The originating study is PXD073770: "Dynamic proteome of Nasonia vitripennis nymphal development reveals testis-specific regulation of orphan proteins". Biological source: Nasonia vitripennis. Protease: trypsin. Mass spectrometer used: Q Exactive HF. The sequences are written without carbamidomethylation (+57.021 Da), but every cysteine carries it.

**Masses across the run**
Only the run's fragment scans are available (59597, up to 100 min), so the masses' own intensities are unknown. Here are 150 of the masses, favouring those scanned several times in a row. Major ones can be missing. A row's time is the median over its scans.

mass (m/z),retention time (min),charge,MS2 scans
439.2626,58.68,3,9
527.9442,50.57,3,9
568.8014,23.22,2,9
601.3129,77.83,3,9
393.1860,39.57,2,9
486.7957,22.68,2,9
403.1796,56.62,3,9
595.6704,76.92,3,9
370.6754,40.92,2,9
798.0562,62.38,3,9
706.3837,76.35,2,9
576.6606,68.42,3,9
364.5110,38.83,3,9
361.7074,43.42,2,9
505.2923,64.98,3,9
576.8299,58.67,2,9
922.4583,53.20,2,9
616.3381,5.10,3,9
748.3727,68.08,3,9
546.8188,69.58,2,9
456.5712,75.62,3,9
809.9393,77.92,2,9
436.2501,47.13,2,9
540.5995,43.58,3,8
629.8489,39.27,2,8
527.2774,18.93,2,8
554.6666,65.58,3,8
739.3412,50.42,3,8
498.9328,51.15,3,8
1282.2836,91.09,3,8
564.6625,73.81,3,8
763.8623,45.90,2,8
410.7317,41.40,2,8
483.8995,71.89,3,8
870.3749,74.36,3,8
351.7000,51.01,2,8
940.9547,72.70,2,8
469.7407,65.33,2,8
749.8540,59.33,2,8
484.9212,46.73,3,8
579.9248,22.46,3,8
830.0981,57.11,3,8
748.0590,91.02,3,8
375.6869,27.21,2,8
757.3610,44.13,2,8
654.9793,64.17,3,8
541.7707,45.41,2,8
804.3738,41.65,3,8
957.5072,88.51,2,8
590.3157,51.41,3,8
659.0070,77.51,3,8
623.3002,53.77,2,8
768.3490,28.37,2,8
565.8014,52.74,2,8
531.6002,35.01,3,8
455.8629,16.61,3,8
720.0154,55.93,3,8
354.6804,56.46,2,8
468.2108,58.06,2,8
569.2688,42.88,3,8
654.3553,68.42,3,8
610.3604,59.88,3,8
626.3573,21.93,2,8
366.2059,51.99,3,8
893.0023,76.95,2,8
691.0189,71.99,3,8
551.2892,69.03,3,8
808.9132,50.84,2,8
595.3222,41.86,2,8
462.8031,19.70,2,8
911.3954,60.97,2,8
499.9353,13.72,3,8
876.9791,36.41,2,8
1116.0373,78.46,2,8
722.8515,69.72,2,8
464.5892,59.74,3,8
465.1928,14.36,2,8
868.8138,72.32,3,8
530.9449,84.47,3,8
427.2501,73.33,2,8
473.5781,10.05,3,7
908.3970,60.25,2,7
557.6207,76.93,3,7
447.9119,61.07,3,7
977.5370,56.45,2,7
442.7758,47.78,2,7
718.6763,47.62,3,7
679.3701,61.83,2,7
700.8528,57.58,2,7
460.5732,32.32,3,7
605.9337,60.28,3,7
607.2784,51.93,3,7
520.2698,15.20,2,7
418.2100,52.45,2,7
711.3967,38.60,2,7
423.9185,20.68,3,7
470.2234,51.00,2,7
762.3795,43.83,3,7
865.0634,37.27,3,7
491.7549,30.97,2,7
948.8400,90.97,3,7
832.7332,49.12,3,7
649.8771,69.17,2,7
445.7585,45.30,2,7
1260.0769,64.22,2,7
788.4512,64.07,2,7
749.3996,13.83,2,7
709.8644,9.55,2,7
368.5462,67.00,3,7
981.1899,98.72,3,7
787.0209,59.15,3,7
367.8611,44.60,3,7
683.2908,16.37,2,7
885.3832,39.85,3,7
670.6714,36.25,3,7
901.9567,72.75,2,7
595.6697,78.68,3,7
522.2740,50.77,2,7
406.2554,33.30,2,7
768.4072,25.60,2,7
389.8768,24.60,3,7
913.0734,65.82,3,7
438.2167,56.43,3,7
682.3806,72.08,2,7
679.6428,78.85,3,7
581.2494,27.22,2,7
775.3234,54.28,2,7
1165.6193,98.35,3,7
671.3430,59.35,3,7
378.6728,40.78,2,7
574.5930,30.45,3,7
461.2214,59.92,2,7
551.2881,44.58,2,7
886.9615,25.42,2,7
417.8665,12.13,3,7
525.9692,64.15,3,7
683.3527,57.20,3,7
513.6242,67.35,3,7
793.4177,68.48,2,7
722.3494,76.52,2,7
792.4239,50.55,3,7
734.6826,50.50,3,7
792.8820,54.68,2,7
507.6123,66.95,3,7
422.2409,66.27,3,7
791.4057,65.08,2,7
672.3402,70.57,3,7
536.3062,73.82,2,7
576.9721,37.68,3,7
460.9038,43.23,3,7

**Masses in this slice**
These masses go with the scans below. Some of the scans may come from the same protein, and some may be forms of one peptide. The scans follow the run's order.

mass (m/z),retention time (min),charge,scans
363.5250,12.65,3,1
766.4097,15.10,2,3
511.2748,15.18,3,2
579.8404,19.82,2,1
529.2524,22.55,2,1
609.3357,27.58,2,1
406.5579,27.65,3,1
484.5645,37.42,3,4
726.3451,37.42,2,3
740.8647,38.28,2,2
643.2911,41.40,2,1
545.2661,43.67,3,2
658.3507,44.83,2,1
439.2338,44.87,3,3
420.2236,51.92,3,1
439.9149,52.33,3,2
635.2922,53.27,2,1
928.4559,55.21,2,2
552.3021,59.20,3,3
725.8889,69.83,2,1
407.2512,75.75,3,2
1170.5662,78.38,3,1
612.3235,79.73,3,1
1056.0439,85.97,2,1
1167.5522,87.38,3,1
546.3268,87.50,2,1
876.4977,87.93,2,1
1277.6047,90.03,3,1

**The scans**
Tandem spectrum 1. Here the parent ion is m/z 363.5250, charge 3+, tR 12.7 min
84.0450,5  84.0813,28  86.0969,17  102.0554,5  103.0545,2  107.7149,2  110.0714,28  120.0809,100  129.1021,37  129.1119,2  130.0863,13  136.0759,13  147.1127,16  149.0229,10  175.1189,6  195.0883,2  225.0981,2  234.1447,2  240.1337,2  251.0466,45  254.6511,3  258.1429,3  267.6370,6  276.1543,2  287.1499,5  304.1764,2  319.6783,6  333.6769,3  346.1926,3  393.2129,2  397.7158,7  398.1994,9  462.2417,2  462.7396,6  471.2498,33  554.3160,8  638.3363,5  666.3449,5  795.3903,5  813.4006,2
Assignment: FFRPQHEK
P(correct): 99%
Annotation:
ion	m/z
imm(E-H2O)	84.0450
imm(K-NH3)	84.0813
imm(E)	102.0554
imm(H)	110.0714
imm(F)	120.0809
y1-H2O	129.1021
imm(R)	129.1119
y1-NH3	130.0863
y1	147.1127
y2-H2O	258.1429
y2	276.1543
FR internal	304.1764
y6^2	397.7158
y7-H2O^2	462.2417
y7-NH3^2	462.7396
y7^2	471.2498

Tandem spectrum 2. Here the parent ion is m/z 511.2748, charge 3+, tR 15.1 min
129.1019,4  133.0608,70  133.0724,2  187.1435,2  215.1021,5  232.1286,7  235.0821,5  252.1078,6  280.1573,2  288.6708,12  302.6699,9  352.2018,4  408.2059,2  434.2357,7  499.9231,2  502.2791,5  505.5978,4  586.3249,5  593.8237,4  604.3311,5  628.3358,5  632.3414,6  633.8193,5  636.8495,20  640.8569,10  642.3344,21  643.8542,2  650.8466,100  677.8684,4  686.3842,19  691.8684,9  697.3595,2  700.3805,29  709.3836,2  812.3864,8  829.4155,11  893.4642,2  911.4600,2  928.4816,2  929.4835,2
Assignment: NHRPVVGSRPAEVN
P(correct): 99%
Annotation:
ion	m/z
y1	133.0608
y2-NH3	215.1021
y2	232.1286
b2-NH3	235.0821
b2	252.1078
b5^2	302.6699
b6^2	352.2018
b3	408.2059
b9^2	502.2791
precursor-NH3^3	505.5978
b11^2	586.3249
b5	604.3311
y12-NH3^2	632.3414
y12^2	640.8569
b12-NH3^2	642.3344
b12^2	650.8466
b13-NH3^2	691.8684
b13^2	700.3805
y13^2	709.3836
y8-NH3	812.3864
y8	829.4155
y9-NH3	911.4600
y9	928.4816
y9+i	929.4835

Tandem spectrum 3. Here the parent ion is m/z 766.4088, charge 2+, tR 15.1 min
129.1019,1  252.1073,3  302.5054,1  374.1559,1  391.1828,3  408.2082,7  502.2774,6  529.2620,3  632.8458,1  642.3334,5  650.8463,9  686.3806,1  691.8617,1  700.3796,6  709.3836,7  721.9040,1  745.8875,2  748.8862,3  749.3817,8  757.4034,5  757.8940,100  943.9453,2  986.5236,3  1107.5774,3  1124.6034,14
The same neutral mass as scan 2, in a different charge state and at about the same time. Recurring here: scan 2's b2, b3, b9^2, b12^2, b13^2 and y13^2.
Assignment: NHRPVVGSRPAEVN
P(correct): 90%
Annotation:
ion	m/z
b2	252.1073
b3-NH3	391.1828
b3	408.2082
b9^2	502.2774
y5	529.2620
b12-NH3^2	642.3334
b12^2	650.8463
b13-NH3^2	691.8617
b13^2	700.3796
y13^2	709.3836
precursor-H2O^2	757.4034
precursor-NH3^2	757.8940
b9-NH3	986.5236
y11-NH3	1107.5774
y11	1124.6034

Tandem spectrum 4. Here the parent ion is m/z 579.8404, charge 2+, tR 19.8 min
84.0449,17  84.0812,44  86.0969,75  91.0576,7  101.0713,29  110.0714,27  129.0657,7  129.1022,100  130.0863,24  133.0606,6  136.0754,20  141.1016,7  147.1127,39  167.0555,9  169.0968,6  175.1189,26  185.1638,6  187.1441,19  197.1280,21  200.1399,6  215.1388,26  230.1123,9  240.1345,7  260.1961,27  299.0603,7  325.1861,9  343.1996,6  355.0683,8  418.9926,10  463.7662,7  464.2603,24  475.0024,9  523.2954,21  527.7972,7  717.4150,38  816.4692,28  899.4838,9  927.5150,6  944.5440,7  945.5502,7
Assignment: LTQVAEKEIK
P(correct): 99%
Annotation:
ion	m/z
imm(E-H2O)	84.0449
imm(K-NH3)	84.0812
imm(L/I)	86.0969
imm(Q)	101.0713
y1-H2O	129.1022
y1-NH3	130.0863
y1	147.1127
a2	187.1441
b2-H2O	197.1280
b2	215.1388
TQ internal	230.1123
y2	260.1961
b3-H2O	325.1861
b3	343.1996
y8-H2O^2	463.7662
y8-NH3^2	464.2603
y9^2	523.2954
y6	717.4150
y7	816.4692
b8	899.4838
y8-NH3	927.5150
y8	944.5440
y8+i	945.5502

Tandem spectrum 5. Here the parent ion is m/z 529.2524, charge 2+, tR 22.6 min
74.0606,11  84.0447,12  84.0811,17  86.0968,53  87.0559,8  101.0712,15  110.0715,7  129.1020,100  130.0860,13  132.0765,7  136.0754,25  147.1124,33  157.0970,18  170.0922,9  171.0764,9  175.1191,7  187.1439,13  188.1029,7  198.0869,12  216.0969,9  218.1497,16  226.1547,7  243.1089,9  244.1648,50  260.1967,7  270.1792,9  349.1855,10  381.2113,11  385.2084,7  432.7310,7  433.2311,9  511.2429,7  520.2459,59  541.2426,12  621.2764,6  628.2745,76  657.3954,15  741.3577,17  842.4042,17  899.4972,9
Assignment: QSTISCYAK
P(correct): 99%
Annotation:
ion	m/z
imm(T)	74.0606
imm(Q-NH3)	84.0447
imm(K-NH3)	84.0811
imm(L/I)	86.0968
a1	101.0712
y1-H2O	129.1020
y1-NH3	130.0860
imm(Y)	136.0754
y1	147.1124
a2	188.1029
b2-H2O	198.0869
b2	216.0969
y2	218.1497
y3	381.2113
precursor-H2O^2	520.2459
y4	541.2426
y5	628.2745
y6	741.3577
y7	842.4042

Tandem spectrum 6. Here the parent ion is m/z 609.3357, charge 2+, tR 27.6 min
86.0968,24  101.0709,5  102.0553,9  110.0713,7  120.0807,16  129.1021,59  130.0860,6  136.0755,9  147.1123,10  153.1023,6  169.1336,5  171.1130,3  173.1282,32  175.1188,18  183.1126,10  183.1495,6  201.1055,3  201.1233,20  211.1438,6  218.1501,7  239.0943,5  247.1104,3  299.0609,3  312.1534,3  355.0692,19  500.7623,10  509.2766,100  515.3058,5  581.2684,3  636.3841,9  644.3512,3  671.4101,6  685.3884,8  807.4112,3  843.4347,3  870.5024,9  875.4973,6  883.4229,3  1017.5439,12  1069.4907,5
Assignment: TVPLYESPRR
P(correct): 99%
Annotation:
ion	m/z
imm(L/I)	86.0968
imm(E)	102.0553
imm(Y)	136.0755
a2	173.1282
y1	175.1188
b2-H2O	183.1126
PL-CO internal	183.1495
b2	201.1233
PL internal	211.1438
y8-NH3^2	500.7623
y8^2	509.2766
y4	515.3058
y5	644.3512
y6	807.4112
y8	1017.5439

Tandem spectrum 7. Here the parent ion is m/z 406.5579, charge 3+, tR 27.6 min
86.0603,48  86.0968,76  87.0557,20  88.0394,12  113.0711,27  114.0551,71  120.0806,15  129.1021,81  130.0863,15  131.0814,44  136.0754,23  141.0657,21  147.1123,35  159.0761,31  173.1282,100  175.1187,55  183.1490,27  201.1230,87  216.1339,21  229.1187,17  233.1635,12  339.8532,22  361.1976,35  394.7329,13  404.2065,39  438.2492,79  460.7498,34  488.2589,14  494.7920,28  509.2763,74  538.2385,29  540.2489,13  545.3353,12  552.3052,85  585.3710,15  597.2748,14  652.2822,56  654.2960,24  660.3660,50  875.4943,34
Same neutral mass as scan 6, at another charge and at about the same time. Shared peaks include that scan's b2, y1 and y8^2.
Assignment: TVPLYESPRR
P(correct): 90%
Annotation:
ion	m/z
imm(L/I)	86.0968
imm(Y)	136.0754
a2	173.1282
y1	175.1187
b2	201.1230
y8^3	339.8532
y6^2	404.2065
y7^2	460.7498
y8^2	509.2763

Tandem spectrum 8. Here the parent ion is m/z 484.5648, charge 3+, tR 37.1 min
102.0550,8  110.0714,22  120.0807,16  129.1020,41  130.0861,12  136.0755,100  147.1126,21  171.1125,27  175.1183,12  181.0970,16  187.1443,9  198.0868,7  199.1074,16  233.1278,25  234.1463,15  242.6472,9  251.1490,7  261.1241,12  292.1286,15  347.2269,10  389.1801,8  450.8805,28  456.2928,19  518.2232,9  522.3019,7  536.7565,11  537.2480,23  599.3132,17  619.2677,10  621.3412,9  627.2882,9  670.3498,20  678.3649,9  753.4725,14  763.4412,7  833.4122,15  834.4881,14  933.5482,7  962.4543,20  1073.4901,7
Assignment: TPYQEYADHLSK
P(correct): 99%
Annotation:
ion	m/z
imm(E)	102.0550
imm(H)	110.0714
y1-H2O	129.1020
y1-NH3	130.0861
imm(Y)	136.0755
y1	147.1126
a2	171.1125
b2-H2O	181.0970
b2	199.1074
PY-CO internal	233.1278
y2	234.1463
y4^2	242.6472
HL internal	251.1490
PY internal	261.1241
YQ internal	292.1286
y3	347.2269
PYQ internal	389.1801
y11^3	450.8805
PYQE internal	518.2232
y9-H2O^2	536.7565
y9-NH3^2	537.2480
y5	599.3132
b5	619.2677
y10^2	627.2882
y6	670.3498
y7	833.4122
y8	962.4543
y9-NH3	1073.4901

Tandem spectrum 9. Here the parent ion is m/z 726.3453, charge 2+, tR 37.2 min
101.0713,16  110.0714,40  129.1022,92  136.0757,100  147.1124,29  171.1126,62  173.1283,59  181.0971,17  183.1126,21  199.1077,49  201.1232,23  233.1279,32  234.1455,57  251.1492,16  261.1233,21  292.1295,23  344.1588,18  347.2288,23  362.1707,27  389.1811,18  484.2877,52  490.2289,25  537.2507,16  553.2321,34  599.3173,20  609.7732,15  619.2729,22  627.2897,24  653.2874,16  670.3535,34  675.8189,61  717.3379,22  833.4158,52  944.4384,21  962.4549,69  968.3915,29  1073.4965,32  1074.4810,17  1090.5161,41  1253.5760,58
Same neutral mass as scan 8, at another charge and at about the same time. Recurring here: scan 8's y1, y2, y3, y5, y6, y7, y8 and y10^2.
Assignment: TPYQEYADHLSK
P(correct): 99%
Annotation:
ion	m/z
imm(Q)	101.0713
imm(H)	110.0714
y1-H2O	129.1022
imm(Y)	136.0757
y1	147.1124
a2	171.1126
LS-CO internal	173.1283
b2-H2O	181.0971
LS-H2O internal	183.1126
b2	199.1077
LS internal	201.1232
PY-CO internal	233.1279
y2	234.1455
HL internal	251.1492
PY internal	261.1233
YQ internal	292.1295
b3-H2O	344.1588
y3	347.2288
b3	362.1707
PYQ internal	389.1811
y4	484.2877
b4	490.2289
y9-NH3^2	537.2507
b9^2	553.2321
y5	599.3173
b10^2	609.7732
b5	619.2729
y10^2	627.2897
b11^2	653.2874
y6	670.3535
y11^2	675.8189
precursor-H2O^2	717.3379
y7	833.4158
y8-H2O	944.4384
y8	962.4549
b8	968.3915
y9-NH3	1073.4965
y9	1090.5161
y10	1253.5760

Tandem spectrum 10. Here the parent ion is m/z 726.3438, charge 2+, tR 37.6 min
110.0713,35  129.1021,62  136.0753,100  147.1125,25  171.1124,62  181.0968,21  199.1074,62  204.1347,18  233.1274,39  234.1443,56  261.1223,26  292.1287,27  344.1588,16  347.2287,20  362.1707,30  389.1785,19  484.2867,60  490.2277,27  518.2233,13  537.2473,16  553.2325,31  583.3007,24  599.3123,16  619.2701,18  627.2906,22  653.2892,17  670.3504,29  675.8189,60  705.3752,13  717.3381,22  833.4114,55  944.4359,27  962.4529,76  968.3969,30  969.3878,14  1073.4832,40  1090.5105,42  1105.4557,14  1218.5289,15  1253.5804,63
Same neutral mass as scan 8, in a different charge state and at about the same time. Recurring here: that scan's y1, y2, y3, y5, y6, y7, y8 and y10^2.
Assignment: TPYQEYADHLSK
P(correct): 99%
Annotation:
ion	m/z
imm(H)	110.0713
y1-H2O	129.1021
imm(Y)	136.0753
y1	147.1125
a2	171.1124
b2-H2O	181.0968
b2	199.1074
PY-CO internal	233.1274
y2	234.1443
PY internal	261.1223
YQ internal	292.1287
b3-H2O	344.1588
y3	347.2287
b3	362.1707
PYQ internal	389.1785
y4	484.2867
b4	490.2277
PYQE internal	518.2233
y9-NH3^2	537.2473
b9^2	553.2325
y5	599.3123
b5	619.2701
y10^2	627.2906
b11^2	653.2892
y6	670.3504
y11^2	675.8189
precursor-H2O^2	717.3381
y7	833.4114
y8-H2O	944.4359
y8	962.4529
b8	968.3969
y9-NH3	1073.4832
y9	1090.5105
b9	1105.4557
b10	1218.5289
y10	1253.5804

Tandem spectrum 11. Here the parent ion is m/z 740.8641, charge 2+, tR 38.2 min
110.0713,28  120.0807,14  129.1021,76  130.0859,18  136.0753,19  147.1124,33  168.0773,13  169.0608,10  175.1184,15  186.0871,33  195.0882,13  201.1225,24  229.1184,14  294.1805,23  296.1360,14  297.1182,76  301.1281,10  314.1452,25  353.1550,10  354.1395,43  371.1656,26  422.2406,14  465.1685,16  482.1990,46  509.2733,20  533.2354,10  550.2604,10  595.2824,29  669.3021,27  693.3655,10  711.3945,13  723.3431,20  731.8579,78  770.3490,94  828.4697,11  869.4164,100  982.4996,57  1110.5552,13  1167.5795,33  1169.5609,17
Assignment: QGQGQIVTCSGAFK
P(correct): 99%
Annotation:
ion	m/z
imm(F)	120.0807
y1-H2O	129.1021
y1-NH3	130.0859
y1	147.1124
b2-H2O	168.0773
b2-NH3	169.0608
b2	186.0871
VT internal	201.1225
y2	294.1805
b3-H2O	296.1360
b3-NH3	297.1182
b3	314.1452
b4-H2O	353.1550
b4-NH3	354.1395
b4	371.1656
y4	422.2406
b5-NH3	482.1990
y5	509.2733
b6-NH3	595.2824
y6	669.3021
b7-H2O	693.3655
precursor-H2O^2	731.8579
y7	770.3490
y8	869.4164
y9	982.4996
y10	1110.5552
y11	1167.5795

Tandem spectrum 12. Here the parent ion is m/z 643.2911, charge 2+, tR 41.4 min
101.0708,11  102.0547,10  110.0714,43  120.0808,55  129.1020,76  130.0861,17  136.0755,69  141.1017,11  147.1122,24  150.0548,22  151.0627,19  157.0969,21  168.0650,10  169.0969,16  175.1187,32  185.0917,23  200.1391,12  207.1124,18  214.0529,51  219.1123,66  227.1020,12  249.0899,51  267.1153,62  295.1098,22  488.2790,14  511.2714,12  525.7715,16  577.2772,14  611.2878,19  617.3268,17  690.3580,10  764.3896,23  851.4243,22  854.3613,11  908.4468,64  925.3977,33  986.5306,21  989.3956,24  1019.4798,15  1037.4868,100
Assignment: TM[Oxidation]EGSFEEIAR
P(correct): 99%
Annotation:
ion	m/z
imm(E)	102.0547
imm(F)	120.0808
y1	175.1187
b2-CH4SO	185.0917
b2	249.0899
y4	488.2790
precursor-CH4SO^2	611.2878
y5	617.3268
y6	764.3896
y7	851.4243
y8	908.4468
y9-H2O	1019.4798
y9	1037.4868

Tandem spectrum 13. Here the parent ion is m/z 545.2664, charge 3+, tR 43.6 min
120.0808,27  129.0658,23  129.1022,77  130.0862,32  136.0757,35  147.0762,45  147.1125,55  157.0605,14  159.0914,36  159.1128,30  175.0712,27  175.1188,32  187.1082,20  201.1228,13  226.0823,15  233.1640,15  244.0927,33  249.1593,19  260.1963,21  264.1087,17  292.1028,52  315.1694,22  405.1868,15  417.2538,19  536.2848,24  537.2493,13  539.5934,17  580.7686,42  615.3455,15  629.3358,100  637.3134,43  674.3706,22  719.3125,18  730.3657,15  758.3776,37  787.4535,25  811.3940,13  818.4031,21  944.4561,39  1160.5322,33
Assignment: SSSVISEWEPDNKR
P(correct): 99%
Annotation:
ion	m/z
a2	147.0762
b2-H2O	157.0605
imm(W)	159.0914
SV-CO internal	159.1128
b2	175.0712
y1	175.1188
SV internal	187.1082
IS internal	201.1228
b3-H2O	244.0927
y5^2	315.1694
y3	417.2538
y8^2	537.2493
precursor-NH3^3	539.5934
y9^2	580.7686
y5	629.3358
y10^2	637.3134
y12^2	730.3657
y6	758.3776
y7	944.4561
y9	1160.5322

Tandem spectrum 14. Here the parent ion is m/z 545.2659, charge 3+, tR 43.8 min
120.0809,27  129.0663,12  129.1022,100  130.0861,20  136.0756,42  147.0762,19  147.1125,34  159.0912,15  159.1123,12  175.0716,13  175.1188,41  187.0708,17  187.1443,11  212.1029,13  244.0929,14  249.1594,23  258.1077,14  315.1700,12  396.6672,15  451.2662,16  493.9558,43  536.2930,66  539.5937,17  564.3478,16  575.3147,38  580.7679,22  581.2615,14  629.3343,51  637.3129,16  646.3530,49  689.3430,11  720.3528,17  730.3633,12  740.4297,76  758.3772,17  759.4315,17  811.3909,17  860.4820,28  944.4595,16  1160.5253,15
Same precursor as scan 13 and at about the same time. Recurring here: that scan's y5, y5^2, y6, y7, y9, y9^2, y10^2 and y12^2.
Assignment: SSSVISEWEPDNKR
P(correct): 99%
Annotation:
ion	m/z
a2	147.0762
imm(W)	159.0912
b2	175.0716
y1	175.1188
b3-H2O	244.0929
y5^2	315.1700
precursor-NH3^3	539.5937
y9^2	580.7679
y5	629.3343
y10^2	637.3129
y12^2	730.3633
y6	758.3772
y7	944.4595
y9	1160.5253
Looks chimeric with: QTTLASLAER, charge 2, m/z 545.30; its peaks: y5 575.3147, y6 646.3530, y7 759.4315, y8 860.4820

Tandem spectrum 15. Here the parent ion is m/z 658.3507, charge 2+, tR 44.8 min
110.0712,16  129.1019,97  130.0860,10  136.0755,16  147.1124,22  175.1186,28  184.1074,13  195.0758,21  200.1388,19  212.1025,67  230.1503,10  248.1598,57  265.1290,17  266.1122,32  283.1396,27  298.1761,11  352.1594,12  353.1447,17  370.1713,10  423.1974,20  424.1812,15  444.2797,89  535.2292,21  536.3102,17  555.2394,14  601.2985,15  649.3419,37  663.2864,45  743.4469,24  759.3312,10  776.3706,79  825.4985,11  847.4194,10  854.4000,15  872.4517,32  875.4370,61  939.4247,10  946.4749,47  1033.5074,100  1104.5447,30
Assignment: EDAKEWIPVTK
P(correct): 99%
Annotation:
ion	m/z
y1-H2O	129.1019
y1-NH3	130.0860
y1	147.1124
y2-H2O	230.1503
y2	248.1598
PVT internal	298.1761
y4	444.2797
y9^2	536.3102
b5-H2O	555.2394
precursor-H2O^2	649.3419
y6	743.4469
b6	759.3312
b7-H2O	854.4000

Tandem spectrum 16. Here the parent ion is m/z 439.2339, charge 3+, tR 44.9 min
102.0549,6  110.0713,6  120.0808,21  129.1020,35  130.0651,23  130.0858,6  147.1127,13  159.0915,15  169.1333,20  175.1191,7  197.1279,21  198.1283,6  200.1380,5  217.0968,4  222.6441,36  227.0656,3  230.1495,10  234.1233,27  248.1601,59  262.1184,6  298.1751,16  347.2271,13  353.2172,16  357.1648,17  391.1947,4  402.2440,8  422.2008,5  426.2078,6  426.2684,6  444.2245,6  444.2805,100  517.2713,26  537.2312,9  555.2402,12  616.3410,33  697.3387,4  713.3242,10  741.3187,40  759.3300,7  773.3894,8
The same neutral mass as scan 15, in a different charge state and at about the same time. Recurring here: that scan's b6, y1, y2 and y4.
Assignment: EDAKEWIPVTK
P(correct): 99%
Annotation:
ion	m/z
a1	102.0549
y1-H2O	129.1020
y1-NH3	130.0858
y1	147.1127
imm(W)	159.0915
PV-CO internal	169.1333
PV internal	197.1279
AK internal	200.1380
y4^2	222.6441
b2-H2O	227.0656
y2-H2O	230.1495
y2	248.1601
PVT internal	298.1751
y3	347.2271
y4-H2O	426.2684
KEW internal	444.2245
y4	444.2805
b5-H2O	555.2402
b6-H2O	741.3187
b6	759.3300

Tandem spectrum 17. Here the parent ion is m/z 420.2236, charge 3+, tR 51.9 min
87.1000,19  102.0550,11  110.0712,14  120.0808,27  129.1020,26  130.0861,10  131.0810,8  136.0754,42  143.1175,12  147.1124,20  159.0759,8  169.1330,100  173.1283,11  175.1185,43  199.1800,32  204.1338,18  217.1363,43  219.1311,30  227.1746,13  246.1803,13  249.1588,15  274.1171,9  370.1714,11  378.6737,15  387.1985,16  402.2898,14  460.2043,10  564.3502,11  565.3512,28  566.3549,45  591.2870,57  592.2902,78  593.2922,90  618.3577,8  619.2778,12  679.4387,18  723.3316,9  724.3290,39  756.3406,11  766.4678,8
Assignment: ILLYHWNDGK
P(correct): 99%
Annotation:
ion	m/z
imm(H)	110.0712
y1-H2O	129.1020
y1-NH3	130.0861
imm(Y)	136.0754
y1	147.1124
a2	199.1800
y2	204.1338
b2	227.1746
y6^2	378.6737
y7^2	460.2043
y5	619.2778
y6	756.3406

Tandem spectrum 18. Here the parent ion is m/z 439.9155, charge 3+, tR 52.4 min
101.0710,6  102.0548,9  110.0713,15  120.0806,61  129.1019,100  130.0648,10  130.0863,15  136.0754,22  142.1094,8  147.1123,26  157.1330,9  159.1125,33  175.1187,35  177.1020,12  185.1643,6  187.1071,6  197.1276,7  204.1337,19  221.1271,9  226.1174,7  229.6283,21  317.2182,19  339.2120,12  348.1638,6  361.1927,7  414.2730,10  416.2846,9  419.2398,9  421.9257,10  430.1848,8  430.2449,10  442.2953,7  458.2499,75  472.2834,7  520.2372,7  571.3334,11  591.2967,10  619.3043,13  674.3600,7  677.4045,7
Assignment: DKEFVKIPWR
P(correct): 98%
Annotation:
ion	m/z
imm(E)	102.0548
imm(F)	120.0806
y1	175.1187
b2-H2O	226.1174
y3^2	229.6283
y2	361.1927
y3	458.2499
b4	520.2372
y4	571.3334
b5	619.3043

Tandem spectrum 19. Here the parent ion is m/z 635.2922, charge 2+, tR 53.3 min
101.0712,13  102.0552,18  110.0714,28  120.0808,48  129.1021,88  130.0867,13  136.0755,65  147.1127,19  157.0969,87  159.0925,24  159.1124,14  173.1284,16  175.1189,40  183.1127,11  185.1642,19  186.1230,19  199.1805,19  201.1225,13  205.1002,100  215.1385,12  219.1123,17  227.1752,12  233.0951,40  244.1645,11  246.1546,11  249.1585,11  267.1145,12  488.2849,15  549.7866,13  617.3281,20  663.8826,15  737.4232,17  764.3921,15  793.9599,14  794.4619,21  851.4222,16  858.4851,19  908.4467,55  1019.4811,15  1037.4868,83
Compared with scan 12, the neutral mass is about 16.00 Da lighter. The peaks in common include scan 12's y1, y4, y5, y6, y7, y8 and y9. Moved by the same mass: scan 12's b2 to 233.0951.
Assignment: TMEGSFEEIAR
P(correct): 99%
Annotation:
ion	m/z
imm(E)	102.0552
imm(F)	120.0808
y1	175.1189
a2	205.1002
b2	233.0951
y2	246.1546
y4	488.2849
y5	617.3281
y6	764.3921
y7	851.4222
y8	908.4467
y9-H2O	1019.4811
y9	1037.4868

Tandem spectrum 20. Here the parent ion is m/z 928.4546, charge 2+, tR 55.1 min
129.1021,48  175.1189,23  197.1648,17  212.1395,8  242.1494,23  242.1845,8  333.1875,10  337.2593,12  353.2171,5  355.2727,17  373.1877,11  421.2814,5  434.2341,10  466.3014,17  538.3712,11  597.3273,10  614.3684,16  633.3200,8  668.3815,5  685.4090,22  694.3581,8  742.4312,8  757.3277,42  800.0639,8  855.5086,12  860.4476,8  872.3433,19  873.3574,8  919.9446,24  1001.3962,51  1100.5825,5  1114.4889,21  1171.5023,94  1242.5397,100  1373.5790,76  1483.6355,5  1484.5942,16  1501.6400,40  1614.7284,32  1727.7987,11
Assignment: KLLQMAGIEDCYTSAR
P(correct): 99%
Annotation:
ion	m/z
y1	175.1189
LQ internal	242.1494
b2	242.1845
y3	333.1875
b3-H2O	337.2593
b3	355.2727
LQM internal	373.1877
y4	434.2341
b4-NH3	466.3014
b5	614.3684
b6-NH3	668.3815
b6	685.4090
b7	742.4312
y6	757.3277
b8	855.5086
y7	872.3433
precursor-NH3^2	919.9446
y8	1001.3962
y9	1114.4889
y10	1171.5023
y11	1242.5397
y12	1373.5790
y13-H2O	1483.6355
y13-NH3	1484.5942
y13	1501.6400
y14	1614.7284
y15	1727.7987

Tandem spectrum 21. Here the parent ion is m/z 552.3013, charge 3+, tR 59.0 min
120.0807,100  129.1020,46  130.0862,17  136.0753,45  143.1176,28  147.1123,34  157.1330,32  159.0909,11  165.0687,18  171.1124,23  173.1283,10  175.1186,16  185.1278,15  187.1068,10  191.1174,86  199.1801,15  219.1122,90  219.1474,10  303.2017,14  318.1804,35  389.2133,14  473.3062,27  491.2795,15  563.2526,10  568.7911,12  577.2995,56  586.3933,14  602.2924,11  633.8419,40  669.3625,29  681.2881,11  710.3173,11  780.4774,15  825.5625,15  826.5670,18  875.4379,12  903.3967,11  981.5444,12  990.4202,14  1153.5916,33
Assignment: AFVAIGDSNGHIGLGVK
P(correct): 99%
Annotation:
ion	m/z
imm(F)	120.0807
y1-H2O	129.1020
y1-NH3	130.0862
VA-CO internal	143.1176
y1	147.1123
AI-CO internal	157.1330
VA internal	171.1124
AI internal	185.1278
a2	191.1174
b2	219.1122
y3	303.2017
b3	318.1804
b4	389.2133
y5	473.3062
y10^2	491.2795
y12-NH3^2	568.7911
y12^2	577.2995
y6	586.3933
y13^2	633.8419
y14^2	669.3625
y8	780.4774
y10	981.5444
y12	1153.5916

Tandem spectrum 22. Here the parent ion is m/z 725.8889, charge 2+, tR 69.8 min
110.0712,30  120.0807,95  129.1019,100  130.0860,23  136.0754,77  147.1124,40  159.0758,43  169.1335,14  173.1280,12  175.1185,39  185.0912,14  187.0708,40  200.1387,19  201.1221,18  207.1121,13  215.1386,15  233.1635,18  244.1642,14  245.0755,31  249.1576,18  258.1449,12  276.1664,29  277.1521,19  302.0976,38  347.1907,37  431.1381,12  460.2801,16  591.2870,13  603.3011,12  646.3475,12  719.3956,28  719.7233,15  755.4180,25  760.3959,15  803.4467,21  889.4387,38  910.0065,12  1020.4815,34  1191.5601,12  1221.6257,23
Assignment: TKGDFVLVGDLMR
P(correct): 90%
Annotation:
ion	m/z
imm(F)	120.0807
y1	175.1185
y5	591.2870
y7	803.4467
y11	1221.6257
Looks chimeric with: DADEMENWIAEK, charge 2, m/z 725.81; its peaks: y1 147.1124, b2 187.0708, b3 302.0976, y3 347.1907, b4 431.1381, y4 460.2801, y6 760.3959, y7 889.4387, y8 1020.4815

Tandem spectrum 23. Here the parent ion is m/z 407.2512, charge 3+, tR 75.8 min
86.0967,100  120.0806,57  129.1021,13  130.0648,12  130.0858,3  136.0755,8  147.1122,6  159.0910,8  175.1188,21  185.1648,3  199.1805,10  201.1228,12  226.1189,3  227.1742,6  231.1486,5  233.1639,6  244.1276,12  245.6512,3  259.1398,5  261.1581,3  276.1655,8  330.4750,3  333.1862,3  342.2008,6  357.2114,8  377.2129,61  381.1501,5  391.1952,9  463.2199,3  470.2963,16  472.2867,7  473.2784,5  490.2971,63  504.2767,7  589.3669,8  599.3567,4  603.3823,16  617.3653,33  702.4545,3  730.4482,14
Assignment: KDLLFLLTTR
P(correct): 99%
Annotation:
ion	m/z
imm(L/I)	86.0967
imm(F)	120.0806
y1	175.1188
LL-CO internal	199.1805
b2-H2O	226.1189
LL internal	227.1742
LF-CO internal	233.1639
b2	244.1276
y4^2	245.6512
y2-NH3	259.1398
LF internal	261.1581
y2	276.1655
DLL internal	342.2008
b3	357.2114
y3	377.2129
b4	470.2963
y4-H2O	472.2867
y4	490.2971
a5	589.3669
b5-H2O	599.3567
y5	603.3823
b5	617.3653
a6	702.4545
b6	730.4482

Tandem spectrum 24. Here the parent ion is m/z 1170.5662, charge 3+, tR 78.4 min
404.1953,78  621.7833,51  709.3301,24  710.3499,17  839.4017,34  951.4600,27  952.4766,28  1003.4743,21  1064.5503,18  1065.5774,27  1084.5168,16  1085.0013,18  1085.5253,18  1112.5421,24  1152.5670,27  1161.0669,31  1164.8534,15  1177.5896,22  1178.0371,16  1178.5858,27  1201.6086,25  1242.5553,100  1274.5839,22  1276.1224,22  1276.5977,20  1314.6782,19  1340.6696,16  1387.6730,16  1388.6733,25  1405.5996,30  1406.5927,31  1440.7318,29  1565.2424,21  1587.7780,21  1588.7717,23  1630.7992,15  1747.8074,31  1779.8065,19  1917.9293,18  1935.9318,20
Assignment: M[Oxidation]DEQNVQDVNFLHGCTNPTLILIHQDINGR via the M+2 peak
P(correct): 35%
Annotation:
ion	m/z
y7	839.4017
y17-H2O^2	952.4766
y9	1065.5774

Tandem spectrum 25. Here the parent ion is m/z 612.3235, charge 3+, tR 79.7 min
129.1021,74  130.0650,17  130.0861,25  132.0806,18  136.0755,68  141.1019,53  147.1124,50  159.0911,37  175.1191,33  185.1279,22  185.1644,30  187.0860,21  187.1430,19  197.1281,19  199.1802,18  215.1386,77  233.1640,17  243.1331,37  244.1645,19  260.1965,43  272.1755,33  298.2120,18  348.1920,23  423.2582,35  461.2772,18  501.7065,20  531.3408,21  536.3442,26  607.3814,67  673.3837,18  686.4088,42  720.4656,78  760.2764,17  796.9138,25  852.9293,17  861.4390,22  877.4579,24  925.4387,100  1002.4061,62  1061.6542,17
Assignment: LECSHFNNIIALYLK
P(correct): 99%
Annotation:
ion	m/z
y1-H2O	129.1021
y1-NH3	130.0861
imm(Y)	136.0755
y1	147.1124
IA internal	185.1279
a2	215.1386
b2	243.1331
y2	260.1965
IIA internal	298.2120
ALY internal	348.1920
y3	423.2582
IALY internal	461.2772
b8^2	501.7065
y4	536.3442
y5	607.3814
y11^2	673.3837
y6	720.4656
y13^2	796.9138
y14-NH3^2	852.9293
y14^2	861.4390
b8	1002.4061

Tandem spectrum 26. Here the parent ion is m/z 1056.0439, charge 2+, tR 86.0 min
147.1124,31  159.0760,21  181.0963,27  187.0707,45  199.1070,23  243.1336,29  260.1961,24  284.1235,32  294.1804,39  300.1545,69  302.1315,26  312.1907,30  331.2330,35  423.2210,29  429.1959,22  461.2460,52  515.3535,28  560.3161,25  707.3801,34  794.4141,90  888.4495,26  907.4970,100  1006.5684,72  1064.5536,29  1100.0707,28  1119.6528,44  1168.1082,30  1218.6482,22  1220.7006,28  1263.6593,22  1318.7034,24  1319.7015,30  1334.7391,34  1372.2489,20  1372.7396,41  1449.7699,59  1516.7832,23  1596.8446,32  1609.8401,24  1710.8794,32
Assignment: VDSVNFDNTLVLSFVGQTR
P(correct): 99%
Annotation:
ion	m/z
b3-H2O	284.1235
b3	302.1315
y4	461.2460
y5	560.3161
y6	707.3801
y7	794.4141
y8	907.4970
y9	1006.5684
y10	1119.6528
y11	1220.7006
y12	1334.7391
y13	1449.7699
y14	1596.8446
y15	1710.8794

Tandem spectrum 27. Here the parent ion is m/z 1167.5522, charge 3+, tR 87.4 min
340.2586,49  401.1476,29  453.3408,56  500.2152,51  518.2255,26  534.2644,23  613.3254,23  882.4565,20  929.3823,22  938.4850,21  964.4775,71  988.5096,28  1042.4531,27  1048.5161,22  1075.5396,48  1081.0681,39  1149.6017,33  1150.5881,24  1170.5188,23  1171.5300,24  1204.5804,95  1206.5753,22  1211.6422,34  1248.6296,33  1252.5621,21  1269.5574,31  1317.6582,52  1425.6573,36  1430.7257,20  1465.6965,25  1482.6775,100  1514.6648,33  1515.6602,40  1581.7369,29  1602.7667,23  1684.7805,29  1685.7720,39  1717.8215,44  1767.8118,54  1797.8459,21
Assignment: SFNTDLKIEQCEGFIDGDLIESFLDLSHEK via the M+1 peak
P(correct): 50%
Next best: SFNTDLKIEQ[Deamidated]CEGFIDGDLIESFLDLSHEK, probability 30%; SFN[Deamidated]TDLKIEQCEGFIDGDLIESFLDLSHEK, probability 10%
Annotation under the best match:
ion	m/z
y5	613.3254
y8	988.5096
b9	1048.5161
y9	1075.5396
y10	1204.5804
y11	1317.6582
y12	1430.7257
y14	1602.7667
y15	1717.8215

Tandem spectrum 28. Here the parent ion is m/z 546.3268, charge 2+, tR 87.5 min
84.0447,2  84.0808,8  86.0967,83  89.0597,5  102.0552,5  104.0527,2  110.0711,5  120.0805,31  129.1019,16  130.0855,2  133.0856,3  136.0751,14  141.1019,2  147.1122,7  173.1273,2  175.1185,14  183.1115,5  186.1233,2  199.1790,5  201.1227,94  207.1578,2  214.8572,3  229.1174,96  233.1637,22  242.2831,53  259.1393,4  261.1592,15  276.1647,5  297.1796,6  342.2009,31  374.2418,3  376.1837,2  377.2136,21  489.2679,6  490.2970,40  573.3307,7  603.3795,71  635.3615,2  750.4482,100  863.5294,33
Relative to scan 23, the neutral mass is about 128.09 Da lighter. The peaks in common include that scan's y1, y2, y3, y4 and y5. Moved by the same mass: scan 23's b3 to 229.1174 (b2 here), b4 to 342.2009 (b3 here), b5 to 489.2679 (b4 here).
Assignment: DLLFLLTTR
P(correct): 99%
Annotation:
ion	m/z
imm(L/I)	86.0967
imm(F)	120.0805
y1	175.1185
a2	201.1227
b2	229.1174
LF-CO internal	233.1637
y2-NH3	259.1393
LF internal	261.1592
y2	276.1647
b3	342.2009
LLF internal	374.2418
y3	377.2136
b4	489.2679
y4	490.2970
y5	603.3795
y6	750.4482
y7	863.5294

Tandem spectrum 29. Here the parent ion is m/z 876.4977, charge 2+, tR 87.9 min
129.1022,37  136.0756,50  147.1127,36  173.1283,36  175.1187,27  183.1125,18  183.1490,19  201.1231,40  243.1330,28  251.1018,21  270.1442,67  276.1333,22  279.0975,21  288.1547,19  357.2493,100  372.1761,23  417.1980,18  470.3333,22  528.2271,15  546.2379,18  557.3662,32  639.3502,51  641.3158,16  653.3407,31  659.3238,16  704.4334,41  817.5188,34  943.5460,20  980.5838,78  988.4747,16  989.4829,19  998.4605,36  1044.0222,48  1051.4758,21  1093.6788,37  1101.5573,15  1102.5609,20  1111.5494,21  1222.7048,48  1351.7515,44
Assignment: ISSLEEIYLFSLPIK
P(correct): 99%
Annotation:
ion	m/z
y1-H2O	129.1022
imm(Y)	136.0756
y1	147.1127
a2	173.1283
b2-H2O	183.1125
b2	201.1231
LE internal	243.1330
b3-H2O	270.1442
b3	288.1547
y3	357.2493
LEE internal	372.1761
SSLE internal	417.1980
y4	470.3333
y5	557.3662
b6-H2O	641.3158
b6	659.3238
y6	704.4334
y7	817.5188
y8	980.5838
y10	1222.7048
y11	1351.7515
Looks chimeric with: AFGMEIIAYDPFFTK, charge 2, m/z 875.43; its peaks: b3 276.1333, y5 639.3502, y8 988.4747, y9 1101.5573

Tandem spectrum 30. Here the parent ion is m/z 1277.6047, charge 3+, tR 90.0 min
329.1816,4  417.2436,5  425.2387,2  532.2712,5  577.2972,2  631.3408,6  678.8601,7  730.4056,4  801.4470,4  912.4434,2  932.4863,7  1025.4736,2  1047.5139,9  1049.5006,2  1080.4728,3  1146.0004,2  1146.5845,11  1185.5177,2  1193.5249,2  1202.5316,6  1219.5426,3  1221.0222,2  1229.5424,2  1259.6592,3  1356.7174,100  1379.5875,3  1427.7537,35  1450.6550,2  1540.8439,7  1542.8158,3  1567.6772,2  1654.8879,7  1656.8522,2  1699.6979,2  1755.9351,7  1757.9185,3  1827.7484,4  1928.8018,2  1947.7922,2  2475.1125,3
Assignment: LNTKPDENGSYCSTMETFTNLAPIVDMAVVDLER
P(correct): 99%
Annotation:
ion	m/z
b3	329.1816
y3	417.2436
PIVD internal	425.2387
y4	532.2712
y5	631.3408
y12^2	678.8601
y6	730.4056
y7	801.4470
b8	912.4434
y8	932.4863
y9	1047.5139
y10	1146.5845
b21-H2O^2	1193.5249
b21^2	1202.5316
b11	1219.5426
b22-NH3^2	1229.5424
y11	1259.6592
y12	1356.7174
b12	1379.5875
y13	1427.7537
y14	1540.8439
b14	1567.6772
y15	1654.8879
y16	1755.9351
b16	1827.7484
b17	1928.8018
b22	2475.1125

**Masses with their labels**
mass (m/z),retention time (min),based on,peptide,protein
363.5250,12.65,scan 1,FFRPQHEK,DNA damage-binding protein 1 (A0A7M7LMT6)
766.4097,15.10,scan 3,NHRPVVGSRPAEVN,Small ribosomal subunit protein uS5 (A0A7M7G622)
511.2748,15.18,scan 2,NHRPVVGSRPAEVN,Small ribosomal subunit protein uS5 (A0A7M7G622)
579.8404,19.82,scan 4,LTQVAEKEIK,DNA damage-binding protein 1 (A0A7M7LMT6)
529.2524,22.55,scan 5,QSTISCYAK,DNA damage-binding protein 1 (A0A7M7LMT6)
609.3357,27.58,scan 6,TVPLYESPRR,DNA damage-binding protein 1 (A0A7M7LMT6)
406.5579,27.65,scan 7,TVPLYESPRR,DNA damage-binding protein 1 (A0A7M7LMT6)
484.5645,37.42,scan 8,TPYQEYADHLSK,Small ribosomal subunit protein uS5 (A0A7M7G622)
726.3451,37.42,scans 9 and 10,TPYQEYADHLSK,Small ribosomal subunit protein uS5 (A0A7M7G622)
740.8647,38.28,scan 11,QGQGQIVTCSGAFK,DNA damage-binding protein 1 (A0A7M7LMT6)
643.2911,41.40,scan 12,TM[Oxidation]EGSFEEIAR,DNA damage-binding protein 1 (A0A7M7LMT6)
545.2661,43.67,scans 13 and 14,SSSVISEWEPDNKR,DNA damage-binding protein 1 (A0A7M7LMT6)
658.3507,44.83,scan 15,EDAKEWIPVTK,Small ribosomal subunit protein uS5 (A0A7M7G622)
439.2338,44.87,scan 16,EDAKEWIPVTK,Small ribosomal subunit protein uS5 (A0A7M7G622)
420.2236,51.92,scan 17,ILLYHWNDGK,DNA damage-binding protein 1 (A0A7M7LMT6)
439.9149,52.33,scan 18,DKEFVKIPWR,DNA damage-binding protein 1 (A0A7M7LMT6)
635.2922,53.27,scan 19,TMEGSFEEIAR,DNA damage-binding protein 1 (A0A7M7LMT6)
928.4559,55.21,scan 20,KLLQMAGIEDCYTSAR,Small ribosomal subunit protein uS5 (A0A7M7G622)
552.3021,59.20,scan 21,AFVAIGDSNGHIGLGVK,Small ribosomal subunit protein uS5 (A0A7M7G622)
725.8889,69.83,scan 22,TKGDFVLVGDLMR,DNA damage-binding protein 1 (A0A7M7LMT6)
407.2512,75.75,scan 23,KDLLFLLTTR,DNA damage-binding protein 1 (A0A7M7LMT6)
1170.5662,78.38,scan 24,M[Oxidation]DEQNVQDVNFLHGCTNPTLILIHQDINGR via the M+2 peak (only a guess),"DNA damage-binding protein 1 (A0A7M7LMT6), if the peptide is right"
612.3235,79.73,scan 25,LECSHFNNIIALYLK,DNA damage-binding protein 1 (A0A7M7LMT6)
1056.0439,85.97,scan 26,VDSVNFDNTLVLSFVGQTR,DNA damage-binding protein 1 (A0A7M7LMT6)
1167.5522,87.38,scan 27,SFNTDLKIEQCEGFIDGDLIESFLDLSHEK via the M+1 peak (uncertain),DNA damage-binding protein 1 (A0A7M7LMT6)
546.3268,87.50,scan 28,DLLFLLTTR,DNA damage-binding protein 1 (A0A7M7LMT6)
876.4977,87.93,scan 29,ISSLEEIYLFSLPIK,Small ribosomal subunit protein uS5 (A0A7M7G622)
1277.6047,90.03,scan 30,LNTKPDENGSYCSTMETFTNLAPIVDMAVVDLER,DNA damage-binding protein 1 (A0A7M7LMT6)

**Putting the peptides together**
- Scans 1, 4, 5, 6, 7, 11, 12, 13, 14, 17, 18, 19, 22, 23, 25, 26, 27, 28 and 30: 16 peptides of DNA damage-binding protein 1 (A0A7M7LMT6). These scans cover residues 69-86, 202-211, 258-266, 339-386, 418-436, 485-498, 715-724, 848-867, 901-928, 937-947 and 1075-1104 of its 1140 residues. Scan 24 may belong here too.
- Scans 2, 3, 8, 9, 10, 15, 16, 20, 21 and 29: 6 peptides of Small ribosomal subunit protein uS5 (100115790, A0A7M7G622). These scans cover residues 44-54, 64-78, 115-131, 201-216 and 253-278 of its 278 residues.